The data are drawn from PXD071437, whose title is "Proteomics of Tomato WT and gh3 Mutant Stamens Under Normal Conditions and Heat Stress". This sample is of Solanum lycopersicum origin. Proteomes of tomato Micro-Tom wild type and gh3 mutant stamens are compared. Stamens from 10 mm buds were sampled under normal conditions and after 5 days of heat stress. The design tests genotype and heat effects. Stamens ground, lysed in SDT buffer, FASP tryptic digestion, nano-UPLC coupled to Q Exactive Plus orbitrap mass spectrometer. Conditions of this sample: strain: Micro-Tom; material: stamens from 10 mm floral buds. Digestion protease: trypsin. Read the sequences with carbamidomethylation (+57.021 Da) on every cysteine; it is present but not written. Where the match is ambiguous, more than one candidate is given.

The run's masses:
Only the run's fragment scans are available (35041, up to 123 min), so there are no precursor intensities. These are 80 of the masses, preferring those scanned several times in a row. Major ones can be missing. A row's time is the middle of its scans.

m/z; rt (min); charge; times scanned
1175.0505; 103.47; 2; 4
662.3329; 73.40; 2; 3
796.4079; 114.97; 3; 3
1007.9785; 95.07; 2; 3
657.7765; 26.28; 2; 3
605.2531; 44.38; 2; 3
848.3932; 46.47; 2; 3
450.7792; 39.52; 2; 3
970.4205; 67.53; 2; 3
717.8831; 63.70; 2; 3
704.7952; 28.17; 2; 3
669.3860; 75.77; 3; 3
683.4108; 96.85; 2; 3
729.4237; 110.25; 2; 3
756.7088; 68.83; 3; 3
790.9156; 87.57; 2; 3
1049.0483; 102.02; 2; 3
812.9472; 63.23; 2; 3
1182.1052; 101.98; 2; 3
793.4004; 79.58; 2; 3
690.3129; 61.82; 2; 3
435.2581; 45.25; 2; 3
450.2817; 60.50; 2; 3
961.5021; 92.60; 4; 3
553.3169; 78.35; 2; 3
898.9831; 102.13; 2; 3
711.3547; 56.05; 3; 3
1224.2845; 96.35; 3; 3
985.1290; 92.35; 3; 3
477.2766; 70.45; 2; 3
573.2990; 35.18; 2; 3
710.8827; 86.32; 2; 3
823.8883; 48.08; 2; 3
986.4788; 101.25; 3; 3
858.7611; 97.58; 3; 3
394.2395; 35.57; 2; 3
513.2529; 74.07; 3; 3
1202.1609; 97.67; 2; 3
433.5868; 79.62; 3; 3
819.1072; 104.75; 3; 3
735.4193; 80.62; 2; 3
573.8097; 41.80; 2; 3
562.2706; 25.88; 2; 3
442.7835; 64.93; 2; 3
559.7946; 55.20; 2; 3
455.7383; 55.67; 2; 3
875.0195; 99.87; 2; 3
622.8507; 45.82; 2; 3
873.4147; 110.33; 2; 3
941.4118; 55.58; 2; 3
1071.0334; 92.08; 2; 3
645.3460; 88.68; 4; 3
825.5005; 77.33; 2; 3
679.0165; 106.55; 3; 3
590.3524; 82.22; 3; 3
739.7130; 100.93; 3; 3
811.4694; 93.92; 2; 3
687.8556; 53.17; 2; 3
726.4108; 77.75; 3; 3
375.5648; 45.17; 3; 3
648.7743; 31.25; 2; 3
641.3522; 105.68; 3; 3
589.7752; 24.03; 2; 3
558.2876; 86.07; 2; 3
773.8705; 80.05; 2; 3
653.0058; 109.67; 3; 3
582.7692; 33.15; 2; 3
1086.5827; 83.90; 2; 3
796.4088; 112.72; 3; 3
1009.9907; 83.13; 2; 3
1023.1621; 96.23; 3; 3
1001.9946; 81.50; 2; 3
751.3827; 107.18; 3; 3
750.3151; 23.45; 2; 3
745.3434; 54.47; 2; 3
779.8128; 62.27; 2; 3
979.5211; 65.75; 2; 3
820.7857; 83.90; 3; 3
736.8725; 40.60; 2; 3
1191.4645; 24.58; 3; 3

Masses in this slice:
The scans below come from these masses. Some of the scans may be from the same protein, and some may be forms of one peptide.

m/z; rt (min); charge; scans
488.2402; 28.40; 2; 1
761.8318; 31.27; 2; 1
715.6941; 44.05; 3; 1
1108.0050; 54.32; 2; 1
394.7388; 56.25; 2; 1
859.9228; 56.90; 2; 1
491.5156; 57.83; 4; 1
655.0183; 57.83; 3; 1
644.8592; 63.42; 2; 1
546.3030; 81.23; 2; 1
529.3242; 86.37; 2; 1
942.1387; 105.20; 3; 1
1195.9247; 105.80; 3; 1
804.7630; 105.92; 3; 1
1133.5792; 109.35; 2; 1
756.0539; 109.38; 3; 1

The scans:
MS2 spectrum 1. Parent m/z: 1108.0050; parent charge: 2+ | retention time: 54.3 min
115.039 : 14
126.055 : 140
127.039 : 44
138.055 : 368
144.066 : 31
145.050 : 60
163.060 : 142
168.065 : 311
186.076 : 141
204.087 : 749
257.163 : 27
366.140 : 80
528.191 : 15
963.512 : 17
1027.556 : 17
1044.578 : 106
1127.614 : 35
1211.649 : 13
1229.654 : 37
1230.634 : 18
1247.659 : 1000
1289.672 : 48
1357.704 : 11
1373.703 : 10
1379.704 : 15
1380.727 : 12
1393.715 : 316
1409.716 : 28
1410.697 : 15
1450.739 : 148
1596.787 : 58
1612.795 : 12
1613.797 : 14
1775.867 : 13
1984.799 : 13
Peak annotations: -
Match: not identified

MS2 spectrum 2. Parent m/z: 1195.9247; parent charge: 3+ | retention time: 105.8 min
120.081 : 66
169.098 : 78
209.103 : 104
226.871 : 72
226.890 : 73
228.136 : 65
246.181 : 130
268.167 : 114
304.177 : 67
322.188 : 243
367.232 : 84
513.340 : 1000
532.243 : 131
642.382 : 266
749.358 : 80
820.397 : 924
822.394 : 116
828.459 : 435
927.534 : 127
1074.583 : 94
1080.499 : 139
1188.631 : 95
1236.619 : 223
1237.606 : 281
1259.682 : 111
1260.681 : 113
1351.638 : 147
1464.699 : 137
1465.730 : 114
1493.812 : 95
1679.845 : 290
Peak annotations: y5 at 513.340, b9 at 820.397, y7 at 828.459, y15 at 1679.845, y6 at 642.382, b3 at 322.188, b13 at 1236.619, b14 at 1351.638, b11 at 1080.499, b15 at 1464.699, internal-PYGVD at 532.243, y2 at 246.181, y8 at 927.534, internal-PAV at 268.167, y11 isotope at 1260.681, y11 at 1259.682, b2 at 209.103, y10 at 1188.631, y9 at 1074.583, internal-PAVV at 367.232, b8 at 749.358, internal-AP at 169.098, b3-H2O at 304.177, imm F at 120.081, internal-IN at 228.136
Match: HALPSGEGAPYGVDINTGGIADSFANFVWEPAVVK
Reliability: firm

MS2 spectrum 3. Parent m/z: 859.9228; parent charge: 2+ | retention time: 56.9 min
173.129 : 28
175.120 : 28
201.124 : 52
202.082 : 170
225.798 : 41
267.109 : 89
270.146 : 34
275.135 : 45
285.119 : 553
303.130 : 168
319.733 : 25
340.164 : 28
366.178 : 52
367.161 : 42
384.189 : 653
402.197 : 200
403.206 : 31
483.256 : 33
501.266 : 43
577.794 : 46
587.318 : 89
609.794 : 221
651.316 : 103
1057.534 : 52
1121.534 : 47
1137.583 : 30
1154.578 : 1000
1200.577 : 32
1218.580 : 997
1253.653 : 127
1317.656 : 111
Peak annotations: y12-CH4SO at 1154.578, y12 at 1218.580, b4-H2O at 384.189, b3-H2O at 285.119, y12++ at 609.794, b4 at 402.197, b2 at 202.082, b3 at 303.130, y13-CH4SO at 1253.653, y13 at 1317.656, y5 at 651.316, y5-CH4SO at 587.318, internal-TV at 201.124, y11-CH4SO at 1057.534, y11 at 1121.534, y12-CH4SO++ at 577.794, a3 at 275.135, b5 at 501.266, b5-H2O at 483.256, y12-H2O at 1200.577, y1 at 175.120, internal-PGGGA at 340.164, internal-TV-CO at 173.129
Match: NSTVVPGGGAIDM(ox)EISR
Reliability: good

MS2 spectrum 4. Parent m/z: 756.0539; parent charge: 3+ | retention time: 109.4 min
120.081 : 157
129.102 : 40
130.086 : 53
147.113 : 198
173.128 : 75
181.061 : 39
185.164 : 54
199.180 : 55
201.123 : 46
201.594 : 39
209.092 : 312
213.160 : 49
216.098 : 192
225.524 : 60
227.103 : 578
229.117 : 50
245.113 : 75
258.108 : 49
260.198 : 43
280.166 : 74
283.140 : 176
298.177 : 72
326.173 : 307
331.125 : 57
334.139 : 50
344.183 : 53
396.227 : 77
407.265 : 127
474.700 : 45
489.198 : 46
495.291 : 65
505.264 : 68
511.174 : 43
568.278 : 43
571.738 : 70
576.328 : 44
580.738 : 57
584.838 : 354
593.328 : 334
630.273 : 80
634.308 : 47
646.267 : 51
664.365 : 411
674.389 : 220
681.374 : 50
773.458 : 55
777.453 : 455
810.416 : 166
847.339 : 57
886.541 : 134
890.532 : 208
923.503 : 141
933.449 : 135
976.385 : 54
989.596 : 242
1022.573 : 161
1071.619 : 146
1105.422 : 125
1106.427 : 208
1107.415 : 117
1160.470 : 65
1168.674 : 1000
Peak annotations: y7 at 777.453, y6 at 664.365, y5 at 593.328, y9 at 989.596, y8 at 890.532, y1 at 147.113, b2 at 216.098, imm F at 120.081, y3 at 407.265, b12-H2O at 1160.470, b3 at 331.125, b10 at 976.385, y1-NH3 at 130.086, b6 at 646.267, internal-GEF at 334.139, internal-AGE at 258.108, y2 at 260.198, y1-H2O at 129.102
Match: SQDSEVGDGTTTVVLLAGEFLK
Reliability: firm

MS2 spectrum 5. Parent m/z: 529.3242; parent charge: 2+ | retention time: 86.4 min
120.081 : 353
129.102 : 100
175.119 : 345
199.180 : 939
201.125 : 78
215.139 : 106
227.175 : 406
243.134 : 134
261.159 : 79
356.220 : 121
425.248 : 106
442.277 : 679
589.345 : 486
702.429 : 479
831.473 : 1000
Peak annotations: y7 at 831.473, a2 at 199.180, y4 at 442.277, y5 at 589.345, y6 at 702.429, b2 at 227.175, imm F at 120.081, y1 at 175.119, internal-LE at 243.134, b3 at 356.220, y4-NH3 at 425.248, internal-LE-CO at 215.139, internal-LF at 261.159
Match: LLELFPAVR
Reliability: firm

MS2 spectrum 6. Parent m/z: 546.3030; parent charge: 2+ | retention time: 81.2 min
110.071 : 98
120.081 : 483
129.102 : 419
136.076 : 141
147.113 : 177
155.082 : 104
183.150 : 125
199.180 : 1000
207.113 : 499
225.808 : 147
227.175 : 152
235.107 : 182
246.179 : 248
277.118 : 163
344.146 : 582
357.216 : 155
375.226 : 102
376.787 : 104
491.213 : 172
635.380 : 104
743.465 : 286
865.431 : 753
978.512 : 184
Peak annotations: a2 at 199.180, y7 at 865.431, internal-LDD at 344.146, imm F at 120.081, y1-H2O at 129.102, y2 at 246.179, y8 at 978.512, y1 at 147.113, internal-DDLF at 491.213, internal-FE at 277.118, y3-H2O at 357.216, b2 at 227.175, y5 at 635.380, y3 at 375.226
Match: ILDDLFEVK
Reliability: firm

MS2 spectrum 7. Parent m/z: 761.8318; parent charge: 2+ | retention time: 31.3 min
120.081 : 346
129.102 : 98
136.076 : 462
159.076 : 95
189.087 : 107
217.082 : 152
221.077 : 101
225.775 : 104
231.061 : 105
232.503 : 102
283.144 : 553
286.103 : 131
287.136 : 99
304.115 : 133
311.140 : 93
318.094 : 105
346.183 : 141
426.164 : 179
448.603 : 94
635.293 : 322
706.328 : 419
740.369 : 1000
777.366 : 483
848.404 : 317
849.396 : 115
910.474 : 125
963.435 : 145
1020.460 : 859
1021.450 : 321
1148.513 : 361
Peak annotations: y12 at 1020.460, y9 at 777.366, y8 at 706.328, y13 at 1148.513, y7 at 635.293, y10 at 848.404, b2 at 217.082, y11 at 963.435, y4 at 346.183, b3 at 304.115, b3-H2O at 286.103, a2 at 189.087, internal-SAQ at 287.136, internal-SA at 159.076
Match: SESAQGDAAASAMGGGR
Reliability: firm

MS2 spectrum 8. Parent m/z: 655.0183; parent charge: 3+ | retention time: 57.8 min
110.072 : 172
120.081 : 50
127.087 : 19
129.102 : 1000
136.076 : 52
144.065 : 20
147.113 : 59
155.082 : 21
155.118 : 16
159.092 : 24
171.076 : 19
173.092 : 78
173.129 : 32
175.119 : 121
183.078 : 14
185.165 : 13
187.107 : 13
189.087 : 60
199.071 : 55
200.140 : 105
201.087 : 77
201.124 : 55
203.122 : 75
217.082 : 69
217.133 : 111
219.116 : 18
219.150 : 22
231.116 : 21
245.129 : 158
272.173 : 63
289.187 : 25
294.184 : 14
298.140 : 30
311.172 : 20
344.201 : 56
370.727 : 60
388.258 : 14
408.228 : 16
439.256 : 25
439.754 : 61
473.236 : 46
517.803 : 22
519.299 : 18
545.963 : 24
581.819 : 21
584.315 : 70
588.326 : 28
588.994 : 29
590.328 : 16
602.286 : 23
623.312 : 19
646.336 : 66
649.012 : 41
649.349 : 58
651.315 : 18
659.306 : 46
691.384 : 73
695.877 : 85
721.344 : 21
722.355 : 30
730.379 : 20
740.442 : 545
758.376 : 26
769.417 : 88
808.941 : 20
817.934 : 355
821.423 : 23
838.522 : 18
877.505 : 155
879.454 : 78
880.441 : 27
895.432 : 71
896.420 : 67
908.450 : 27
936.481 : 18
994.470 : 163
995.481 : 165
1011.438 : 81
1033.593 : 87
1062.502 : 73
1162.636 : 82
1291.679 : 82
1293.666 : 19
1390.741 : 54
Peak annotations: y6 at 740.442, y14++ at 817.934, imm H at 110.072, y7 at 877.505, y1 at 175.119, y13++ at 769.417, y9 at 1033.593, y12++ at 695.877, y10 at 1162.636, y11 at 1291.679, a2 at 173.092, b2 at 201.087, y11++ at 646.336, y6++ at 370.727, precursor-NH3+++ at 649.349, internal-PFV at 344.201, y12 at 1390.741, imm F at 120.081, internal-PFVEEG at 659.306, precursor-H2O+++ at 649.012, y15+++ at 588.326, y7++ at 439.256, internal-PFVEE at 602.286, y10++ at 581.819, b3-H2O at 311.172, y14-H2O++ at 808.941, b4-H2O at 408.228, b2-H2O at 183.078
Match: EAKPFVEEGVHPQNLIR
Reliability: firm
Likely co-fragmented peptide: DTVDGMTAMVAAK [z=2] - y1 at 147.113, b2 at 217.082, y3 at 289.187, y4 at 388.258, y5 at 519.299, y7 at 691.384, y10 at 994.470

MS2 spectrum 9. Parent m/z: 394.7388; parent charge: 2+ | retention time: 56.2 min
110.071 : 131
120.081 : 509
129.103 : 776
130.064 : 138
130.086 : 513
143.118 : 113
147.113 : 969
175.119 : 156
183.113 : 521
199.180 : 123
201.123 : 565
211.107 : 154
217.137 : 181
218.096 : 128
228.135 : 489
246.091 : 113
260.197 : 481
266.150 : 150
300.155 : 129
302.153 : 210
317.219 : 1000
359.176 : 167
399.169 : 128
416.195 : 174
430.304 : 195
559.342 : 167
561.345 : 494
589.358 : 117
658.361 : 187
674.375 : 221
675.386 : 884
Peak annotations: y3 at 317.219, y1 at 147.113, y6 at 675.386, y1-H2O at 129.103, y1-NH3 at 130.086, y5 at 561.345, b2 at 228.135, y2 at 260.197, internal-MIG at 302.153, y4 at 430.304, y6-NH3 at 658.361, internal-NMIG at 416.195, b3 at 359.176, b2-NH3 at 211.107, internal-NM-CO at 218.096, internal-NM at 246.091
Match: LNMIGIK
Reliability: firm

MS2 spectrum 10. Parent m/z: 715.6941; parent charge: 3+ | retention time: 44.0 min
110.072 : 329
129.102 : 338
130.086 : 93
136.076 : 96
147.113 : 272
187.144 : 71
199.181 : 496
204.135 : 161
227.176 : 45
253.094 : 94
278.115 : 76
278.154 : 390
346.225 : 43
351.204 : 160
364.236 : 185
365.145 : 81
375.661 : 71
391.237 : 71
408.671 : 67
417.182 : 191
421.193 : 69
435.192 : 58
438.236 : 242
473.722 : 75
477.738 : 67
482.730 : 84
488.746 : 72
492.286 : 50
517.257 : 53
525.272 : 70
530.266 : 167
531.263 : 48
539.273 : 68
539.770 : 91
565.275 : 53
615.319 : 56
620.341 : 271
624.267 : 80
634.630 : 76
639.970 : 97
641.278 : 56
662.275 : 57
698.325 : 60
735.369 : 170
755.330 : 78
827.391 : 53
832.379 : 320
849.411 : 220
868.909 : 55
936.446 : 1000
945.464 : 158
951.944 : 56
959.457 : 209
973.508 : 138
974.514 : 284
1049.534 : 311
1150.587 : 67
Peak annotations: y9 at 936.446, a2 at 199.181, y2 at 278.154, y1-H2O at 129.102, imm H at 110.072, y8-NH3 at 832.379, y10 at 1049.534, y1 at 147.113, y6 at 620.341, y8 at 849.411, y18++ at 959.457, b3 at 364.236, y7 at 735.369, y18+++ at 639.970, internal-HD at 253.094, y1-NH3 at 130.086, b10-NH3++ at 539.770, b9-H2O++ at 488.746, y3 at 391.237, y10++ at 525.272, b10-H2O++ at 539.273, y11 at 1150.587, b17-NH3++ at 868.909, y4 at 492.286, b2 at 227.176, b3-H2O at 346.225
Match: LIHDDKGNTTISNDGATIMK with an M+1 precursor
Reliability: firm

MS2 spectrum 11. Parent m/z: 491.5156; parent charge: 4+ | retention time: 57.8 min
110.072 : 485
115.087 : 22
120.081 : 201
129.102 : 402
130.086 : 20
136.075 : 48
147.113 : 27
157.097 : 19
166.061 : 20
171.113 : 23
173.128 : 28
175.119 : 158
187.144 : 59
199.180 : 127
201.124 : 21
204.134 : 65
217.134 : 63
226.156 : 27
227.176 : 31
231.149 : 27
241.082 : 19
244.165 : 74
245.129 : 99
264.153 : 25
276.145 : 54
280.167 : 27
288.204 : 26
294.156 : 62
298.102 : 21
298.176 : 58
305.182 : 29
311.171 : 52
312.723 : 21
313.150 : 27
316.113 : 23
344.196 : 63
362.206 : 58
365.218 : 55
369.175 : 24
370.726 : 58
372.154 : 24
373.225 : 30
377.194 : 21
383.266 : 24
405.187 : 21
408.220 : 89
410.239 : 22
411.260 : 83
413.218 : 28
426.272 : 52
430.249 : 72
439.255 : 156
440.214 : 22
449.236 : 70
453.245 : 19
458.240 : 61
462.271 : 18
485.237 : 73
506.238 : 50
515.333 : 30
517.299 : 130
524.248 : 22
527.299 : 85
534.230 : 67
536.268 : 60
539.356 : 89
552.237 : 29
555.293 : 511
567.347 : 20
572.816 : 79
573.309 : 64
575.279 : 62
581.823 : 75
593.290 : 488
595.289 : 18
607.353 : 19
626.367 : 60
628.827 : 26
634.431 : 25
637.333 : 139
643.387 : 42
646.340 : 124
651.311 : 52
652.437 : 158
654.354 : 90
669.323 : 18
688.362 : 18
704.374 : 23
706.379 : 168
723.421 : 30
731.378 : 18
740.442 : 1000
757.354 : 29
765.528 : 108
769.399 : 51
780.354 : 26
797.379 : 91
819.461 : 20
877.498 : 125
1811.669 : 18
Same neutral mass as scan 8, at another charge and at about the same time. The peaks in common include that scan's y1, y6, y6++, y7, y7++, y10++, y11++ and y13++.
Peak annotations: y6 at 740.442, b5-H2O at 555.293, imm H at 110.072, internal-GV-CO at 129.102, imm F at 120.081, y1 at 175.119, y7++ at 439.255, y11-H2O++ at 637.333, y9++ at 517.299, internal-LI-CO at 199.180, y7 at 877.498, y11++ at 646.340, internal-PF at 245.129, b6-H2O at 654.354, b4-H2O at 408.220, y10-H2O++ at 572.816, y10++ at 581.823, b9-H2O++ at 485.237, b5 at 573.309, internal-PFV at 344.196, internal-PF-CO at 217.134, internal-GVH at 294.156, y5-NH3 at 626.367, y6-NH3++ at 362.206, y6++ at 370.726, b3-H2O at 311.171, y13++ at 769.399, y5 at 643.387, internal-LI at 227.176, y4 at 515.333, internal-KPF at 373.225, y6-NH3 at 723.421, internal-KP at 226.156, y2 at 288.204, internal-EEG at 316.113, internal-EEG-H2O at 298.102, internal-GV at 157.097, internal-PQNL at 453.245
Match: EAKPFVEEGVHPQNLIR
Reliability: firm

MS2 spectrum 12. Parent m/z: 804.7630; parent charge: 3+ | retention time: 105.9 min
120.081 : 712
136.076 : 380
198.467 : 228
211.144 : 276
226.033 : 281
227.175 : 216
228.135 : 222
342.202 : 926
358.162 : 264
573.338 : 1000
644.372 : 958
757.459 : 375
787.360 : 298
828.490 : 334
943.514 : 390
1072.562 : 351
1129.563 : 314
Peak annotations: y6 at 573.338, y7 at 644.372, b3 at 342.202, y10 at 943.514, y8 at 757.459, y11 at 1072.562, y9 at 828.490, internal-IED at 358.162, internal-VQ at 228.135, b2 at 227.175
Match: ILDVPTSECIVIEDALAGVQAAK
Reliability: good

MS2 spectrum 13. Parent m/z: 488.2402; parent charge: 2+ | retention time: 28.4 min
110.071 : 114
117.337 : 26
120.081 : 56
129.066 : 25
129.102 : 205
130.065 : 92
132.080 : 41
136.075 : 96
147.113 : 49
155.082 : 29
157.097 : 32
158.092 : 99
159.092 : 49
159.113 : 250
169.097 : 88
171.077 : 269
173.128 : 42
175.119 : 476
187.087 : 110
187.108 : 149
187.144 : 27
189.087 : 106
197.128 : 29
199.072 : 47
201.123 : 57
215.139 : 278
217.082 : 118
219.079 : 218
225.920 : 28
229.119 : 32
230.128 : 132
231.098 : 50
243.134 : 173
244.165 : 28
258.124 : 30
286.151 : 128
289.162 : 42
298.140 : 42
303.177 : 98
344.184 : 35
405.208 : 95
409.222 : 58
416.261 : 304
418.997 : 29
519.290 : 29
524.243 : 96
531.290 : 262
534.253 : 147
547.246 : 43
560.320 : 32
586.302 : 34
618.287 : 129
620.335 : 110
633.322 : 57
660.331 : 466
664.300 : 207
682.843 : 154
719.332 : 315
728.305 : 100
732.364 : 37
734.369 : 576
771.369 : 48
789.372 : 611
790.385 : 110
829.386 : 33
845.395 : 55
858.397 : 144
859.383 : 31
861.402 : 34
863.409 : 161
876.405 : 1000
Peak annotations: y7 at 876.405, y6 at 789.372, y1 at 175.119, y5 at 660.331, y3 at 416.261, y4 at 531.290, a2 at 159.113, b2 at 187.108, y7-H2O at 858.397, y2-NH3 at 286.151, internal-SE at 217.082, internal-SE-CO at 189.087, y1-NH3 at 158.092, y2 at 303.177, b2-H2O at 169.097, internal-DL-CO at 201.123, y6-H2O at 771.369, internal-SE-H2O at 199.072, b3-H2O at 298.140, internal-DL at 229.119, y7-NH3 at 859.383
Match: VSEEDLQR
Reliability: firm

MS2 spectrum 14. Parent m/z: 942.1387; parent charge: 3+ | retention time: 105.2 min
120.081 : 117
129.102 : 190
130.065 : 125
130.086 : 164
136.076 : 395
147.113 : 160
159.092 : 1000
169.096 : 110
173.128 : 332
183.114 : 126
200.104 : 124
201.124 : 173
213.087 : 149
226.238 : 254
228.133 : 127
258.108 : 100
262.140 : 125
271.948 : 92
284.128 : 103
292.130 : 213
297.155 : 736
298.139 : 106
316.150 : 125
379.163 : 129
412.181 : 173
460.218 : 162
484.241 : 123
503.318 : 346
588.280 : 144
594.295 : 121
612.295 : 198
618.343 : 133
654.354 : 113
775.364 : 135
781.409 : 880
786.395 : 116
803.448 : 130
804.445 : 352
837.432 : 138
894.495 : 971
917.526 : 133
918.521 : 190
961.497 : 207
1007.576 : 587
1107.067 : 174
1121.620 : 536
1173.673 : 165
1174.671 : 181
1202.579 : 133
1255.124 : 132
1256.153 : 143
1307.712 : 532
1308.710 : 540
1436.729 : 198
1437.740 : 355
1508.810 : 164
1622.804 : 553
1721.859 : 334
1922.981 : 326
Peak annotations: imm W at 159.092, y7 at 894.495, y6 at 781.409, internal-PAQ at 297.155, y8 at 1007.576, y13 at 1622.804, y10 isotope at 1308.710, y9 at 1121.620, y10 at 1307.712, imm Y at 136.076, y4 at 503.318, y14 at 1721.859, a2 at 173.128, internal-QY at 292.130, y16++ at 961.497, y11 at 1436.729, b6 at 612.295, y1-H2O at 129.102, y18++ at 1107.067, internal-DPAQ at 412.181, b2 at 201.124, y1-NH3 at 130.086, internal-PAQY at 460.218, y1 at 147.113, internal-DP at 213.087, internal-PAQYQ at 588.280, b7 at 775.364, y5 at 618.343, y21++ at 1255.124, internal-YQS at 379.163, internal-NI at 228.133, b2-H2O at 183.114, y2 at 262.140, b3 at 316.150, internal-AQ at 200.104, b5 at 484.241, b6-H2O at 594.295, y10++ at 654.354, internal-PA at 169.096, b3-H2O at 298.139
Match: LSDPAQYQSIVDAEWNIIYDKLDK
Reliability: firm

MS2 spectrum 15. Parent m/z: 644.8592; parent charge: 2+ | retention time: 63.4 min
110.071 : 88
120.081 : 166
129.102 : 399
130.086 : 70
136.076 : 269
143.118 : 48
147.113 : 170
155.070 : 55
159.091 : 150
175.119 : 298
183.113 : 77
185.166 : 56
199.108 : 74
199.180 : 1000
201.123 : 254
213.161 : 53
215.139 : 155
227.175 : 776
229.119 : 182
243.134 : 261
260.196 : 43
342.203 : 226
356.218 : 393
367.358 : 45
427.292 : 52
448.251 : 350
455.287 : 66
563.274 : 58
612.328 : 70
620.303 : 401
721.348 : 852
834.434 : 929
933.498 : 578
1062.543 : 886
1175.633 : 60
Peak annotations: a2 at 199.180, y8 at 834.434, y10 at 1062.543, y7 at 721.348, b2 at 227.175, y9 at 933.498, y6 at 620.303, b3 at 356.218, y4 at 448.251, y1 at 175.119, internal-LE at 243.134, internal-EV-CO at 201.123, internal-LEV at 342.203, internal-EV at 229.119, internal-LT at 215.139, b4 at 455.287, y11 at 1175.633, y5 at 563.274, internal-VL-CO at 185.166, internal-VL at 213.161, a4 at 427.292
Match: ILEVLTGDSVSR
Reliability: firm

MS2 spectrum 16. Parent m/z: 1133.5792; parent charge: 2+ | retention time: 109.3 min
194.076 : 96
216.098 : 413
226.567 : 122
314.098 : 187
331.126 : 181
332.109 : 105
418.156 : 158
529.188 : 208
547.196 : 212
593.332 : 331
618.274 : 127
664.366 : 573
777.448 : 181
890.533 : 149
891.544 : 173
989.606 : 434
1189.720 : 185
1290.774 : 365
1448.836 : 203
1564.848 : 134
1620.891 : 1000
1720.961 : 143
Same neutral mass as scan 4, in a different charge state and at about the same time. Shared peaks include scan 4's b2, b3, y5, y6, y7, y8 and y9.
Peak annotations: y16 at 1620.891, y6 at 664.366, y9 at 989.606, b2 at 216.098, y12 at 1290.774, y5 at 593.332, b5 at 547.196, b5-H2O at 529.188, y14 at 1448.836, b3-NH3 at 314.098, y11 at 1189.720, y7 at 777.448, b3 at 331.126, b4 at 418.156, y8 at 890.533, internal-DSE at 332.109
Match: SQDSEVGDGTTTVVLLAGEFLK
Reliability: firm

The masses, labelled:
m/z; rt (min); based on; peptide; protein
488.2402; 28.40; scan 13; VSEEDLQR; T-complex protein 1 subunit eta (A0A3Q7GYZ2)
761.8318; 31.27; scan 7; SESAQGDAAASAMGGGR; T-complex protein 1 subunit eta (A0A3Q7GYZ2)
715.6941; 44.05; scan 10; LIHDDKGNTTISNDGATIMK with an M+1 precursor; T-complex protein 1 subunit eta (A0A3Q7GYZ2)
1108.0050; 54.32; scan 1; unknown; -
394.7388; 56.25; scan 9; LNMIGIK; T-complex protein 1 subunit eta (A0A3Q7GYZ2)
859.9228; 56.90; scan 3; NSTVVPGGGAIDM(ox)EISR; T-complex protein 1 subunit eta (A0A3Q7GYZ2)
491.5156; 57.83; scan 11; EAKPFVEEGVHPQNLIR; T-complex protein 1 subunit eta (A0A3Q7GYZ2)
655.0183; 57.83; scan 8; EAKPFVEEGVHPQNLIR; T-complex protein 1 subunit eta (A0A3Q7GYZ2)
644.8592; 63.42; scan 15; ILEVLTGDSVSR; CDK5RAP3-like protein (A0A3Q7FHZ6)
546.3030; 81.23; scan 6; ILDDLFEVK; CDK5RAP3-like protein (A0A3Q7FHZ6)
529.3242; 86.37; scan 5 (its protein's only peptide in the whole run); LLELFPAVR; Uncharacterized protein (A0A3Q7JNF0) (rests on one peptide)
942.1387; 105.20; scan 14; LSDPAQYQSIVDAEWNIIYDKLDK; T-complex protein 1 subunit eta (A0A3Q7GYZ2)
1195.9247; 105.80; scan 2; HALPSGEGAPYGVDINTGGIADSFANFVWEPAVVK; T-complex protein 1 subunit eta (A0A3Q7GYZ2)
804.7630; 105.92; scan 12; ILDVPTSECIVIEDALAGVQAAK; Thioredoxin domain-containing protein (A0A3Q7EP13)
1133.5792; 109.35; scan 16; SQDSEVGDGTTTVVLLAGEFLK; T-complex protein 1 subunit eta (A0A3Q7GYZ2)
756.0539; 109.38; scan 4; SQDSEVGDGTTTVVLLAGEFLK; T-complex protein 1 subunit eta (A0A3Q7GYZ2)

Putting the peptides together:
- Scans 2, 3, 4, 7, 8, 9, 10, 11, 13, 14 and 16: 9 peptides of T-complex protein 1 subunit eta (LOC101247034, A0A3Q7GYZ2). These scans cover residues 51-70, 88-126, 195-201, 260-283, 317-324, 405-421, 471-505 and 531-547 of its 558 residues.
- Scans 6 and 15: 2 peptides of CDK5RAP3-like protein (LOC101255773, A0A3Q7FHZ6). These scans cover residues 197-208 and 402-410 of its 564 residues.